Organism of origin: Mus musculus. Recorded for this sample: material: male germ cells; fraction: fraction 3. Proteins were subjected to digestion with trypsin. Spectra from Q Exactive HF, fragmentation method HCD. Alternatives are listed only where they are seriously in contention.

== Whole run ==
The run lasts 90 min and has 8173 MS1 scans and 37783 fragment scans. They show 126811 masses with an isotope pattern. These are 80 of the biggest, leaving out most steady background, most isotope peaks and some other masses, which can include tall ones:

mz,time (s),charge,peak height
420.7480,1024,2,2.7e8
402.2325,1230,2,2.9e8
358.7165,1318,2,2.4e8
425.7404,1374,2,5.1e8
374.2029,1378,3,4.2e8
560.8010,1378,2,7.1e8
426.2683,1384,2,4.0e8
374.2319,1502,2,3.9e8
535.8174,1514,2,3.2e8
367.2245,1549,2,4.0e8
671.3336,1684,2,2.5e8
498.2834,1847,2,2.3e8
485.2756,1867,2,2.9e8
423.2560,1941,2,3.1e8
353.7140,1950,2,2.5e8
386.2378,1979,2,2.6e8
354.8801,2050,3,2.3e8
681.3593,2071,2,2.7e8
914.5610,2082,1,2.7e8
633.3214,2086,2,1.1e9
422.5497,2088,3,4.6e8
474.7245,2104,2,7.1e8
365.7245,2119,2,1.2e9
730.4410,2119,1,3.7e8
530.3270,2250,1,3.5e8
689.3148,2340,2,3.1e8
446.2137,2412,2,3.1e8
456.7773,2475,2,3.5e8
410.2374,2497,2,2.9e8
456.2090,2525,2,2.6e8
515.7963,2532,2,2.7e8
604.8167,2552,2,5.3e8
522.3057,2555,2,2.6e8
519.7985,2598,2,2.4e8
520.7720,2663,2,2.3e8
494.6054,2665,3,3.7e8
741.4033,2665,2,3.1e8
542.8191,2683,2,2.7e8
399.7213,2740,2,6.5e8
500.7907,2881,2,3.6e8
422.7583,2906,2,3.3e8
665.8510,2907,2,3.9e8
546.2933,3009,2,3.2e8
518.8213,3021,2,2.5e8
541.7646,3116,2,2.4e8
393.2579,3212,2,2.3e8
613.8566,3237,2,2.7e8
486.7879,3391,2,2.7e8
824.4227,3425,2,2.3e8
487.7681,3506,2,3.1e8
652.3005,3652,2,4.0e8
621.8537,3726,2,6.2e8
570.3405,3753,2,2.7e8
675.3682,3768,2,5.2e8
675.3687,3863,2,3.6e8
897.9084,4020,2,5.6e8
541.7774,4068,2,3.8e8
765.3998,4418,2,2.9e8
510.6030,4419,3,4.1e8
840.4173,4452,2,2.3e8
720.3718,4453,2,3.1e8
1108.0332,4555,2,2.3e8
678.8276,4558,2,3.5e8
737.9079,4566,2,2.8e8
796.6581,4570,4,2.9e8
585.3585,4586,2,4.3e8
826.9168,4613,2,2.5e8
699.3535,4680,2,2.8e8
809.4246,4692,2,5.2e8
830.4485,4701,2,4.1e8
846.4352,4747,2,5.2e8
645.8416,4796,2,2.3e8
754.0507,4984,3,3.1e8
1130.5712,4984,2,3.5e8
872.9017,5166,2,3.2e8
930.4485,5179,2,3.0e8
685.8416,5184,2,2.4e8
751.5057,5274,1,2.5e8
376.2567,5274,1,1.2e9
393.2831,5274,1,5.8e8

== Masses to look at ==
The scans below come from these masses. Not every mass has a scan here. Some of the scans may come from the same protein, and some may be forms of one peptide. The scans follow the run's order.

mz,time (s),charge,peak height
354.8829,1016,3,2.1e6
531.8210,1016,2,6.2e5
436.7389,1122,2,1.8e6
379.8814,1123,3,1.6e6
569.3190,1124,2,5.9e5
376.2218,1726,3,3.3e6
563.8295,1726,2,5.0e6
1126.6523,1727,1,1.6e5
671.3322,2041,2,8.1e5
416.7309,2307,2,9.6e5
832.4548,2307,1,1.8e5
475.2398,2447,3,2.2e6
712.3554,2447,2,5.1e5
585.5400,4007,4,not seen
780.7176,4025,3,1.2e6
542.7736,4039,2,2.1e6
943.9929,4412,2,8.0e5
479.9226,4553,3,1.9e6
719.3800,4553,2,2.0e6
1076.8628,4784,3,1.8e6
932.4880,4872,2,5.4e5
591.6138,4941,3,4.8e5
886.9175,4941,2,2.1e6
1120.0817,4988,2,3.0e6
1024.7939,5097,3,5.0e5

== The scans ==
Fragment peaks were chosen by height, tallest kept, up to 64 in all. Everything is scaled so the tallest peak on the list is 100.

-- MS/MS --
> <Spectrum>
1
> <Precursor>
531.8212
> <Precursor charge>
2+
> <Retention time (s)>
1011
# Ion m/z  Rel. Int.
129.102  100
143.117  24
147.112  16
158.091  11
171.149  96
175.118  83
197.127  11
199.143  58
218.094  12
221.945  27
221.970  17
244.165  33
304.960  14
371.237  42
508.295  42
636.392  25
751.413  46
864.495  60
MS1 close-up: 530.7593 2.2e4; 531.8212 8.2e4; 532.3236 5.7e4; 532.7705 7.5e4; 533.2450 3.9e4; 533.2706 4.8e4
Peak labels:
y1 +R 175.118
y3 +PV 371.237
y4 +H 508.295
y5 +K 636.392
y6 +D 751.413
y7 +I 864.495
b2 +VV 199.143
y1-NH3 158.091
a2 171.149
PV internal 197.127
ID: VVIDKHPVR
Certainty: almost certain

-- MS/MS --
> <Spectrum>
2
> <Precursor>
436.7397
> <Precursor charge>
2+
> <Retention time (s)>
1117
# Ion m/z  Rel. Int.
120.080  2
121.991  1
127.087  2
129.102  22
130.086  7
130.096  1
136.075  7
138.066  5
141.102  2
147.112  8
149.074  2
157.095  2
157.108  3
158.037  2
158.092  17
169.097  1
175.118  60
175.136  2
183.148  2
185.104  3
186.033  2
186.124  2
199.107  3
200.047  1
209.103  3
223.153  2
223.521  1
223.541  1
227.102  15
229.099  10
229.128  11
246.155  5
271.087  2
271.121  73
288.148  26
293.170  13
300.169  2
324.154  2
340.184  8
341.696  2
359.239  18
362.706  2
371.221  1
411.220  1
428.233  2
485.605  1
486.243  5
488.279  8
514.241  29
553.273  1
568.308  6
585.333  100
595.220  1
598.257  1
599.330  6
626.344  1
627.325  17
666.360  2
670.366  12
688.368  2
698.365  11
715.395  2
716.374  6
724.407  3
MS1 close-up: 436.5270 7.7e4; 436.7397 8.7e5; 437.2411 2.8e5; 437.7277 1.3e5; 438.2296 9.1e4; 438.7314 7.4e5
Peak labels:
y1 +R 175.118
y2 +A 246.155
y3 +I 359.239
y4 +E 488.279
y5 +P 585.333
y5^2+ 293.170
y6^2+ +R 371.221
b2 +MR 288.148
b4 +PE 514.241
b5 +I 627.325
b6 +A 698.365
y1-H2O 157.108
y1-NH3 158.092
y2-NH3 229.128
y5-NH3 568.308
y6-NH3 724.407
y6-NH3^2+ 362.706
b2-NH3 271.121
a5 599.330
a6 670.366
PE-CO internal 199.107
PE internal 227.102
PEI internal 340.184
PEIA internal 411.220
ID: MRPEIAR
Certainty: almost certain

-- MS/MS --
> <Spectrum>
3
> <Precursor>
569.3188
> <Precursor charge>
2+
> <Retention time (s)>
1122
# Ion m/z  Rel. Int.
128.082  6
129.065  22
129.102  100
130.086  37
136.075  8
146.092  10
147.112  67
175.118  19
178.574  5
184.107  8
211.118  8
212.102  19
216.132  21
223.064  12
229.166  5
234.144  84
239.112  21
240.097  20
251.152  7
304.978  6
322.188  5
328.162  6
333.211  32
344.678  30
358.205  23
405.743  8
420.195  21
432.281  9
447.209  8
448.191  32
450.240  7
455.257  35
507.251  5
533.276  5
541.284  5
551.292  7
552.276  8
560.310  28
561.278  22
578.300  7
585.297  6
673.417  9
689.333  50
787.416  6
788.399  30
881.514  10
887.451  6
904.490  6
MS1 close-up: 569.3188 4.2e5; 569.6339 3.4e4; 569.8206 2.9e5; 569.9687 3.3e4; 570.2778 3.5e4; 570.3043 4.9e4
Peak labels:
y1 +K 147.112
y2 +S 234.144
y3 +V 333.211
y4 +V 432.281
y6 +IQ 673.417
y7^2+ +H 405.743
y8 +A 881.514
b3 +QQA 328.162
b5 +HI 578.300
b8 +QVV 904.490
y1-H2O 129.102
y1-NH3 130.086
y2-H2O 216.132
b2-H2O 239.112
b2-NH3 240.097
b4-H2O 447.209
b4-NH3 448.191
b5-NH3 561.278
b6-NH3 689.333
b6-H2O^2+ 344.678
b7-H2O 787.416
b7-NH3 788.399
b8-NH3 887.451
parent-H2O^2+ 560.310
QAHI internal 450.240
ID: QQAHIQVVSK
Certainty: almost certain

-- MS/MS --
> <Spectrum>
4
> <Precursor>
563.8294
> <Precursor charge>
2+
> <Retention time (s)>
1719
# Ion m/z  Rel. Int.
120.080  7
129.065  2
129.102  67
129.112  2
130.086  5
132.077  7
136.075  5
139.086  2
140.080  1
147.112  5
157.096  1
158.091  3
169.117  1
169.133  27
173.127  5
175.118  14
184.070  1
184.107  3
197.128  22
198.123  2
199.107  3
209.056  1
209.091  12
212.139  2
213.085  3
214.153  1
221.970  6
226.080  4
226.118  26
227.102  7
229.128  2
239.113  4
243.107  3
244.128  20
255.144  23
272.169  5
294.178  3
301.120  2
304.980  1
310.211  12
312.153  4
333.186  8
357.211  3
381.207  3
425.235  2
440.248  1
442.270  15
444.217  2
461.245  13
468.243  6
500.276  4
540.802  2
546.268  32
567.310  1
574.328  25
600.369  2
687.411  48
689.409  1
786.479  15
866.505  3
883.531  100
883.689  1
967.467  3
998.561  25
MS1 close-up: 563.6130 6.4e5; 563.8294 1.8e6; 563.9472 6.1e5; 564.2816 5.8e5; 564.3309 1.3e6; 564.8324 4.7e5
Peak labels:
y1 +R 175.118
y3 +GT 333.186
y4 +Q 461.245
y5 +L 574.328
y6 +L 687.411
y7 +V 786.479
y8 +P 883.531
y8^2+ 442.270
y9 +D 998.561
b2 +KD 244.128
b4 +PV 440.248
y1-NH3 158.091
y4-NH3 444.217
y8-NH3 866.505
b2-H2O 226.118
b2-NH3 227.102
PV-CO internal 169.133
PV internal 197.128
DP internal 213.085
PVL internal 310.211
DPV internal 312.153
DPVL internal 425.235
immonium R 129.112
ID: KDPVLLQGTR
Certainty: almost certain

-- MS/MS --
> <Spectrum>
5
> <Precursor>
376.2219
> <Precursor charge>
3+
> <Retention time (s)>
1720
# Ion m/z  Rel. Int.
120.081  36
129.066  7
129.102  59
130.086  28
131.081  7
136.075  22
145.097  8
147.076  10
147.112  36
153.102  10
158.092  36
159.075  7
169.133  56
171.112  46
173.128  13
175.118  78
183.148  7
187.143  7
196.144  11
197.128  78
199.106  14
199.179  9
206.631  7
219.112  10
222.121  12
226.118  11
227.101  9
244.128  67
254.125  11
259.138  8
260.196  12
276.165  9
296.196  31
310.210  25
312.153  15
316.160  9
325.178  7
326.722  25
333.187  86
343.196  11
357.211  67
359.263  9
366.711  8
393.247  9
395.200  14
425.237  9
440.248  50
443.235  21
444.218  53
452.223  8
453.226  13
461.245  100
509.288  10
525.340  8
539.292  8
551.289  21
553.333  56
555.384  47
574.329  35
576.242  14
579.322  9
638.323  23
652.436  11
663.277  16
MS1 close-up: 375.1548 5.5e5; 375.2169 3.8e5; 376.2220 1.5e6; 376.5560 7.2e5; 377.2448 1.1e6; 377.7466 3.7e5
The same neutral mass as scan 4, at another charge and at about the same time. Recurring here: scan 4's b2, b4, y1, y3, y4 and y5.
Peak labels:
y1 +R 175.118
y2 +T 276.165
y3 +G 333.187
y4 +Q 461.245
y5 +L 574.329
b2 +KD 244.128
b4 +PV 440.248
b5 +L 553.333
y1-NH3 158.092
y2-NH3 259.138
y3-NH3 316.160
y4-H2O 443.235
y4-NH3 444.218
y4-H2O^2+ 222.121
b2-H2O 226.118
b2-NH3 227.101
a5 525.340
GT-CO internal 131.081
GT internal 159.075
PV-CO internal 169.133
PV internal 197.128
PVL internal 310.210
DPV internal 312.153
DPVL internal 425.237
ID: KDPVLLQGTR
Certainty: almost certain

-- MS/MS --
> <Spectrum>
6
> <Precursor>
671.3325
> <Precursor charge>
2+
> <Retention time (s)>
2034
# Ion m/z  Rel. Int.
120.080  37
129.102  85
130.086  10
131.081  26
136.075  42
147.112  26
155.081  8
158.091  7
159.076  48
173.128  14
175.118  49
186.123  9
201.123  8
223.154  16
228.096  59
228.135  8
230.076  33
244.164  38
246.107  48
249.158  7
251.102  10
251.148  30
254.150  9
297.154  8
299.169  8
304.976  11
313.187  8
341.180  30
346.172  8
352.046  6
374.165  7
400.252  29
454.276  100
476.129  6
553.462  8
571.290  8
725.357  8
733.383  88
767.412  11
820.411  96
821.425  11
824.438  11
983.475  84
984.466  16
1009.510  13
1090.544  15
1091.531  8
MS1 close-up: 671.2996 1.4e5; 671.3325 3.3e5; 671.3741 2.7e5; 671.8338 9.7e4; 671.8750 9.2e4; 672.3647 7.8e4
Peak labels:
y1 +R 175.118
y7 733.383
y8 +S 820.411
y9 +Y 983.475
b2 +SA 159.076
b3 +S 246.107
y1-NH3 158.091
b3-H2O 228.096
b4-H2O 341.180
a2 131.081
SL-CO internal 173.128
SL internal 201.123
YS internal 251.102
immonium Y 136.075
ID: SASLYSPSSTVSR
Certainty: almost certain

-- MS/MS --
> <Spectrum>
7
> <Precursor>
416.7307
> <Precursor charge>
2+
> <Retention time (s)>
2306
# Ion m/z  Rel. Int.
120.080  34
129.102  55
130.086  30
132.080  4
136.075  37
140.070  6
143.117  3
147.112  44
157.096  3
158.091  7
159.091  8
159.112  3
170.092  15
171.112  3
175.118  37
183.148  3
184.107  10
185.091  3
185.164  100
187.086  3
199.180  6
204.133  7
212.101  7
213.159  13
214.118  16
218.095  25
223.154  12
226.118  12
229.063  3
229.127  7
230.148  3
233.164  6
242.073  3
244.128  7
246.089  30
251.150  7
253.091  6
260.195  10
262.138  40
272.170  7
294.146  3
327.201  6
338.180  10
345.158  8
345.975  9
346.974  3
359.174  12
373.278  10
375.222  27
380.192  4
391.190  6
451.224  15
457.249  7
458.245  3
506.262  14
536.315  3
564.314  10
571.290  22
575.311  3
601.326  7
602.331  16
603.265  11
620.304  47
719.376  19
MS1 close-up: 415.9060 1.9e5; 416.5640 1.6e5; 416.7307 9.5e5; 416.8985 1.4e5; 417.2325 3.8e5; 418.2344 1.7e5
Peak labels:
y1 +K 147.112
y2 +D 262.138
y3 +L 375.222
y4 +M 506.262
y5 +N 620.304
y6 +V 719.376
b2 +LV 213.159
b3 +N 327.201
b4 +M 458.245
y1-H2O 129.102
y1-NH3 130.086
y2-H2O 244.128
a2 185.164
VNM internal 345.158
NML internal 359.174
ID: LVNMLDK
Certainty: highly likely
Alternatives: IVNMLDK [less likely]
The I/L forms fit the peaks equally well.

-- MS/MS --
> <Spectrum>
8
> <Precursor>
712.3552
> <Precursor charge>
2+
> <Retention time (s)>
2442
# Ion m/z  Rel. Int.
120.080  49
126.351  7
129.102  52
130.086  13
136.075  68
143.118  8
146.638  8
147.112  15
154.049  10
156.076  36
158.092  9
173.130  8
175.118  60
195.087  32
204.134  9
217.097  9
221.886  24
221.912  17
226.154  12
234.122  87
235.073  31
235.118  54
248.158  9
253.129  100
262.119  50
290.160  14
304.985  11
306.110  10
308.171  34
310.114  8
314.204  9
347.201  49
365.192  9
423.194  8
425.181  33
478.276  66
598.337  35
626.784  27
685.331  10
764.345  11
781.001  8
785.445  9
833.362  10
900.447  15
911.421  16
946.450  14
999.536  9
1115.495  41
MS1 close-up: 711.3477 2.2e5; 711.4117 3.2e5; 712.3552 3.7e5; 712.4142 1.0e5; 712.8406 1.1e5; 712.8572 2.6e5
Peak labels:
y1 +H 156.076
y2 +P 253.129
y4 +PK 478.276
y7 +GHI 785.445
y9 +VD 999.536
b2 +NF 262.119
b3 +Y 425.181
b7 833.362
b8 +I 946.450
y2-H2O 235.118
a2 234.122
GH internal 195.087
PK internal 226.154
GHI internal 308.171
DGH internal 310.114
immonium F 120.080
immonium Y 136.075
ID: NFYVDGHIPKPH
Certainty: almost certain

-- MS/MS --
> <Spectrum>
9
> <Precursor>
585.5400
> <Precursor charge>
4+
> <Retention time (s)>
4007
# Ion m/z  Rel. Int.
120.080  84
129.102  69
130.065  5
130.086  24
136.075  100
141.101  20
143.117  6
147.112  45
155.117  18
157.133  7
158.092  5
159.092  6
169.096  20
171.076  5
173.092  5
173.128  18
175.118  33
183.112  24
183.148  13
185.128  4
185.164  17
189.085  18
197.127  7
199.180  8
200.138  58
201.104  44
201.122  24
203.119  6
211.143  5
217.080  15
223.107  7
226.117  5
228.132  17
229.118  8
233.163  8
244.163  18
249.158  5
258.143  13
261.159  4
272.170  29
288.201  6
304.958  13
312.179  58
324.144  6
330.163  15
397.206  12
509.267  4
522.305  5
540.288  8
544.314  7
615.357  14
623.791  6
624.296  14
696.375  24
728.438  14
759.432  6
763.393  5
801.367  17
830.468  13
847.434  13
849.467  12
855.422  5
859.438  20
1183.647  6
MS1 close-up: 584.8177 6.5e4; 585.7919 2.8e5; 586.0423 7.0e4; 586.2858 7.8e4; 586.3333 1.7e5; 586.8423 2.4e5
Peak labels:
y1 +R 175.118
y2 +H 312.179
y4 +LD 540.288
y6 +GV 696.375
y7 +Y 859.438
b2 +NL 228.132
y1-NH3 158.092
a2 200.138
PLLYG internal 544.314
immonium Y 136.075
ID: NLYSQDNNHAPLLYGVLDHR
Certainty: highly likely

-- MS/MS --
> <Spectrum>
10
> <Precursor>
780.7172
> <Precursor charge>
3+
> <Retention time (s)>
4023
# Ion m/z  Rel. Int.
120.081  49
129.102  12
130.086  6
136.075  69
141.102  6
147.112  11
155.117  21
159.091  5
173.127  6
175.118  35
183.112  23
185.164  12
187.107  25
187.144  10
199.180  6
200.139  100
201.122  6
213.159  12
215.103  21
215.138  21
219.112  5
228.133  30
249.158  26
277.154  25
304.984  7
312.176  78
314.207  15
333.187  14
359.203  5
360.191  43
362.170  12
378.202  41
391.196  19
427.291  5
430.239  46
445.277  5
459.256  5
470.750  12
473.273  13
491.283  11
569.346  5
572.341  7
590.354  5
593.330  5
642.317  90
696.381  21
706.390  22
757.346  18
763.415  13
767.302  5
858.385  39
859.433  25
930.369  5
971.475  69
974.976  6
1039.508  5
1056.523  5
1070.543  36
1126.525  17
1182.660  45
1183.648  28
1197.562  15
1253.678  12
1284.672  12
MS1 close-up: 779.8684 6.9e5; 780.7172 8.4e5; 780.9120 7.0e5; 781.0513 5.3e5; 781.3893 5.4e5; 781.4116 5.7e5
Peak labels:
y1 +R 175.118
y2 +H 312.176
y6 696.381
y7 +Y 859.433
y10 +PLL 1182.660
y11 +A 1253.678
y17^2+ 974.976
y18^2+ +Y 1056.523
b2 +NL 228.133
b3 +Y 391.196
a2 200.139
immonium Y 136.075
ID: NLYSQDNNHAPLLYGVLDHR at M+1
Certainty: highly likely

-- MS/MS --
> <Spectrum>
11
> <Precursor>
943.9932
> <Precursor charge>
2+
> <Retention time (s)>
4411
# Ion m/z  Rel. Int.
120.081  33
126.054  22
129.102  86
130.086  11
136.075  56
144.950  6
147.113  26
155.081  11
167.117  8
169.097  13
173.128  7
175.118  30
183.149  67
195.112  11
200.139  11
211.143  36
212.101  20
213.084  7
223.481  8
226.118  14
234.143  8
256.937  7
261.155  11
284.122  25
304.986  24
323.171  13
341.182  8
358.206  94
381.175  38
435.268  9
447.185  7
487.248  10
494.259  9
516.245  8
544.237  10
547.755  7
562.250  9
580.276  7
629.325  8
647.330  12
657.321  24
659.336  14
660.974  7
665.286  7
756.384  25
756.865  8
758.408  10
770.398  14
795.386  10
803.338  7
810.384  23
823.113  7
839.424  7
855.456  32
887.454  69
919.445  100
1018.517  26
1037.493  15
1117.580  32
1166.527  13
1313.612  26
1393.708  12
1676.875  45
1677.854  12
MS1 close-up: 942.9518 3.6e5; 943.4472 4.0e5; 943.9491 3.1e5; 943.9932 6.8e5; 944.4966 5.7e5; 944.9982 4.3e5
Peak labels:
y1 +K 147.113
y2 +N 261.155
y3 +P 358.206
y4 +E 487.248
y8 919.445
y9 +V 1018.517
y10 +V 1117.580
y16^2+ 887.454
b2 +LP 211.143
b5 +PGE 494.259
b6 +Y 657.321
b7 +I 770.398
y1-H2O 129.102
y1-NH3 130.086
y3-NH3 341.182
a2 183.149
a6 629.325
PG internal 155.081
PP-CO internal 167.117
PP internal 195.112
PN internal 212.101
PGE internal 284.122
PPGE internal 381.175
PGEY internal 447.185
PPGEY internal 544.237
PSTFE internal 562.250
PGEYIV internal 659.336
immonium F 120.081
immonium Y 136.075
ID: LPPGEYIVVPSTFEPNK
Certainty: almost certain

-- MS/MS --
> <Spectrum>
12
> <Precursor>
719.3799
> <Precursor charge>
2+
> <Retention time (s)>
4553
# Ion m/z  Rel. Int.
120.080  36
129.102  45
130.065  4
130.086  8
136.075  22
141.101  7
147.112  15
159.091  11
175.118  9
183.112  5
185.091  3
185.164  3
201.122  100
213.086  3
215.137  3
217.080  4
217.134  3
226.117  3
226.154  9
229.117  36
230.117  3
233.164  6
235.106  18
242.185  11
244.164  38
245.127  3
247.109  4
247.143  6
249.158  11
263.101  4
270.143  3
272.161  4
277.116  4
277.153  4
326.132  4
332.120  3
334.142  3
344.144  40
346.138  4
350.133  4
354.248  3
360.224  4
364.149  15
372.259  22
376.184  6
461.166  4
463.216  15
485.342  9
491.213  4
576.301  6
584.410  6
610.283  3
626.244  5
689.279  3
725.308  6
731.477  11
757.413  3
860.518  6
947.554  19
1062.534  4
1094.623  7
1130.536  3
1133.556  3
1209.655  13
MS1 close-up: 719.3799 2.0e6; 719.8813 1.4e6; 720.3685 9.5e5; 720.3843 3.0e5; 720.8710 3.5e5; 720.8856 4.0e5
Peak labels:
y1 +K 147.112
y2 +P 244.164
y3 +K 372.259
y4 +I 485.342
y5 +V 584.410
y6 +F 731.477
y7 +E 860.518
y8 +S 947.554
y9 +F 1094.623
y10 +D 1209.655
b2 +DL 229.117
b3 +D 344.144
b4 +F 491.213
y1-H2O 129.102
y1-NH3 130.086
y2-H2O 226.154
y3-H2O 354.248
b3-H2O 326.132
b6-H2O 689.279
a2 201.122
a4 463.216
SE internal 217.080
FS internal 235.106
IK internal 242.185
FV internal 247.143
DF internal 263.101
EF internal 277.116
DFS-H2O internal 332.120
FSE-H2O internal 346.138
DFS internal 350.133
FVI internal 360.224
FSE internal 364.149
LDF internal 376.184
immonium F 120.080
ID: DLDFSEFVIKPK
Certainty: almost certain

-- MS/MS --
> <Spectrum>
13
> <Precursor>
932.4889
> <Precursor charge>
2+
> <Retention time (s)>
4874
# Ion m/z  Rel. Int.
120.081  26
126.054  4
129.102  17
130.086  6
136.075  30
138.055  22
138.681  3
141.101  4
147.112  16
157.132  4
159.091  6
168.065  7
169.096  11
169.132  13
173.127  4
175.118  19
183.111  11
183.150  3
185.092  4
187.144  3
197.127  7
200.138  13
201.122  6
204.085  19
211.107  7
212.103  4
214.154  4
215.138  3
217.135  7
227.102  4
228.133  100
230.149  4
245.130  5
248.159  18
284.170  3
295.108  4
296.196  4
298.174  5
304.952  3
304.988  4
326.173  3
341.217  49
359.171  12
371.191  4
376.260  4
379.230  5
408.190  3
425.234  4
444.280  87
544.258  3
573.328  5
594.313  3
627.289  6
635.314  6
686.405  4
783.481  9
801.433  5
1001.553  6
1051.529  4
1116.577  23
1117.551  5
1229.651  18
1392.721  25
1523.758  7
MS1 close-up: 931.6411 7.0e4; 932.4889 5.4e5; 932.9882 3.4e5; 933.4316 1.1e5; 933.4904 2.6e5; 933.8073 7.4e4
Peak labels:
y1 +K 147.112
y2 +T 248.159
y4 +PV 444.280
y5 +E 573.328
y6 +L 686.405
y7 +D 801.433
y9 +SI 1001.553
y10 +D 1116.577
y11 +I 1229.651
y12 +Y 1392.721
y13 +M 1523.758
b2 +LN 228.133
b3 +L 341.217
b5 +MY 635.314
y1-H2O 129.102
y1-NH3 130.086
y2-H2O 230.149
b2-NH3 211.107
a2 200.138
PV-CO internal 169.132
SI-CO internal 173.127
SI-H2O internal 183.111
PV internal 197.127
SI internal 201.122
LM-CO internal 217.135
EP internal 227.102
LM internal 245.130
MY internal 295.108
PVT internal 298.174
NLM internal 359.171
immonium Y 136.075
ID: LNLMYIDSIDLEPVTK
Certainty: almost certain

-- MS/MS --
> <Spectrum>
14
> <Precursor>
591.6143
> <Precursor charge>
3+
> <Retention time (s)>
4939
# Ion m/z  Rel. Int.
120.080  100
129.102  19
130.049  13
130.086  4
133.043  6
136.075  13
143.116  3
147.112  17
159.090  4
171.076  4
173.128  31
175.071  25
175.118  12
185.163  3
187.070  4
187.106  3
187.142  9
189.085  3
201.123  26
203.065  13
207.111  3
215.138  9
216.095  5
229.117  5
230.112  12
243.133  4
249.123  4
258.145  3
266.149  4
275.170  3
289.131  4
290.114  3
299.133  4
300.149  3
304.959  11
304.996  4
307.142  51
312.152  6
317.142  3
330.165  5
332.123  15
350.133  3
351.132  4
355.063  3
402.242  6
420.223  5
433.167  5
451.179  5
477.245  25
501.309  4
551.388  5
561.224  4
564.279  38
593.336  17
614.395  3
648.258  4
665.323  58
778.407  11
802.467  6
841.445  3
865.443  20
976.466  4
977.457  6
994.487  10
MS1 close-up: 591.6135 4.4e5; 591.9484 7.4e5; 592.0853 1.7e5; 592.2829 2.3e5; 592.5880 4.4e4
Peak labels:
y1 +K 147.112
y2 +C(+57.02) 307.142
y3 +L 420.223
y4 +G 477.245
y5 +S 564.279
y6 +T 665.323
y7 +L 778.407
y8 +S 865.443
y9 +E 994.487
b2 +DS 203.065
b3 +F 350.133
b4 +T 451.179
y1-H2O 129.102
y1-NH3 130.086
y2-H2O 289.131
y2-NH3 290.114
y9-H2O 976.466
y9-NH3 977.457
b3-H2O 332.123
b4-H2O 433.167
b5-H2O 561.224
b6-H2O 648.258
a2 175.071
TS-H2O internal 171.076
SL-CO internal 173.128
LT-CO internal 187.142
TS internal 189.085
SL internal 201.123
LT internal 215.138
QS internal 216.095
TQ internal 230.112
LE internal 243.133
FT internal 249.123
SGL internal 258.145
TQS-H2O internal 299.133
SLE-H2O internal 312.152
TQS internal 317.142
SLE internal 330.165
immonium F 120.080
immonium C(cam) 133.043
ID: DSFTQSLESLTSGLC(+57.02)K
Certainty: almost certain
Probably mixed in: KPLVIIAEDVDGEALSTLVLNR (4+), giving y1 175.118, y3 402.242, y4 501.309, b5 551.388, y5 614.395

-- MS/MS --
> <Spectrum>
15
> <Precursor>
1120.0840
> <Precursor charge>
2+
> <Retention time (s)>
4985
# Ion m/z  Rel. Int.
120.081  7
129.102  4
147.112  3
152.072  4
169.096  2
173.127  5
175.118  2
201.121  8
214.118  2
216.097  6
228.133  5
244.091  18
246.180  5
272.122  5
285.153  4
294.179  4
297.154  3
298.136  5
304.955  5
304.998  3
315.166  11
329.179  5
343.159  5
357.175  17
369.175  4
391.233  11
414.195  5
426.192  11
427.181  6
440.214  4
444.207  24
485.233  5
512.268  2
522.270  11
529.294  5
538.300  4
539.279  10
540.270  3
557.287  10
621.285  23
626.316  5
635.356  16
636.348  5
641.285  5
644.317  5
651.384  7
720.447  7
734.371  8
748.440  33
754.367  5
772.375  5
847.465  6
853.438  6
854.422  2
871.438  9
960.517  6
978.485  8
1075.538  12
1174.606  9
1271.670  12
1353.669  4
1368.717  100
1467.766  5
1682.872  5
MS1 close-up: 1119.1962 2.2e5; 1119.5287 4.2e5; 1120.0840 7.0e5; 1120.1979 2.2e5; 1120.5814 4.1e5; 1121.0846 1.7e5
Peak labels:
y1 +K 147.112
y12 1368.717
y15 +QVS 1682.872
b2 +NE 244.091
b3 +L 357.175
b5 +TV 557.287
y1-H2O 129.102
b4-H2O 440.214
b5-H2O 539.279
b8-H2O 853.438
b8-NH3 854.422
a2 216.097
a3 329.179
a5 529.294
QVS-H2O internal 297.154
QVS internal 315.166
ID: NELTVQVSSLHAALEQERSK
Certainty: about even
Alternatives: NELTVQSVSLHAALEQERSK [about even]
Two adjacent residues could be the other way round.

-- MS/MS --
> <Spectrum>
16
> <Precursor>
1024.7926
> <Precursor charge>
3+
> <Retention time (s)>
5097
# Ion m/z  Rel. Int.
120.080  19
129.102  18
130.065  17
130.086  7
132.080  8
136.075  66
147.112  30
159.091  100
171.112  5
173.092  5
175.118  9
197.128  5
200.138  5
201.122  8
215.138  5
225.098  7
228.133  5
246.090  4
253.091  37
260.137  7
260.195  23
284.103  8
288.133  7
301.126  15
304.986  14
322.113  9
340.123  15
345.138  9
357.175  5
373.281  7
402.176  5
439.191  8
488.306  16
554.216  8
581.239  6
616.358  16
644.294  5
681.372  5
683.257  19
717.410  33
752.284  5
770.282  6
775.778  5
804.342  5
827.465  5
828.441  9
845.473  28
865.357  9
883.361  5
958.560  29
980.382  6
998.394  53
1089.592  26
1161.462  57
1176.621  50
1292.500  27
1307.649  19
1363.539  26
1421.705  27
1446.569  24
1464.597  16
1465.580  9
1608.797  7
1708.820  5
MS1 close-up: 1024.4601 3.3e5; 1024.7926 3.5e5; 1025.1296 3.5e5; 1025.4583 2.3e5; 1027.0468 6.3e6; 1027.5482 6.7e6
Peak labels: -
ID: none found

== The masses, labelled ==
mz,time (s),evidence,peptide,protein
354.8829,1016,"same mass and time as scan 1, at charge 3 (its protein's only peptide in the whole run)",VVIDKHPVR,Ctdnep1 (rests on one peptide)
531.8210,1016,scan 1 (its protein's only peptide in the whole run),VVIDKHPVR,Ctdnep1 (rests on one peptide)
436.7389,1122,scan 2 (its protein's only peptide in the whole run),MRPEIAR,Znfx1 (rests on one peptide)
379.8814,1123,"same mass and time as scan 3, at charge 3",QQAHIQVVSK,Polr3a
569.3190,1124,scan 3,QQAHIQVVSK,Polr3a
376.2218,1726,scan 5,KDPVLLQGTR,Kdm3b
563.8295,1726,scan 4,KDPVLLQGTR,Kdm3b
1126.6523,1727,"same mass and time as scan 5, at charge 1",KDPVLLQGTR,Kdm3b
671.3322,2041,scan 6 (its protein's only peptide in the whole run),SASLYSPSSTVSR,Topors (rests on one peptide)
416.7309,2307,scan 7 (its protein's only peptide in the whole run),LVNMLDK,Ric8b (or a close relative) (rests on one peptide)
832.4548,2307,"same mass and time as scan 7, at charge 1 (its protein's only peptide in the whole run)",LVNMLDK,Ric8b (or a close relative) (rests on one peptide)
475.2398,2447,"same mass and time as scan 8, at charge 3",NFYVDGHIPKPH,Fdx2
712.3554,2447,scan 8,NFYVDGHIPKPH,Fdx2
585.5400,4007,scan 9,NLYSQDNNHAPLLYGVLDHR,Polr3a
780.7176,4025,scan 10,NLYSQDNNHAPLLYGVLDHR at M+1,Polr3a
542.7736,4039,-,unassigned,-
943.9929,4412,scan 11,LPPGEYIVVPSTFEPNK,Capn1
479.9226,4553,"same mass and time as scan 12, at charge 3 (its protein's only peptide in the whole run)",DLDFSEFVIKPK,Usp11 (rests on one peptide)
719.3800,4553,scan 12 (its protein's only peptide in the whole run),DLDFSEFVIKPK,Usp11 (rests on one peptide)
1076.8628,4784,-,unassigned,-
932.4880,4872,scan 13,LNLMYIDSIDLEPVTK,Ctps2
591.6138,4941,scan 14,DSFTQSLESLTSGLC(+57.02)K,Kdm3b
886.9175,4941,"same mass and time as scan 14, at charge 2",DSFTQSLESLTSGLC(+57.02)K,Kdm3b
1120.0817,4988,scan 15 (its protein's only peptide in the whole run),NELTVQVSSLHAALEQERSK (only a guess),"Gkap1, if the peptide is right (rests on one peptide)"
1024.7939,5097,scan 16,unassigned,-

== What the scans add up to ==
- Scans 3, 9 and 10: 2 peptides of DNA-directed RNA polymerase subunit (Polr3a, B2RXC6). These scans cover residues 30-59 of its 1390 residues.
- Scans 4, 5 and 14: 2 peptides of Lysine-specific demethylase 3B (Kdm3b, Q6ZPY7). These scans cover residues 103-112 and 556-571 of its 1762 residues.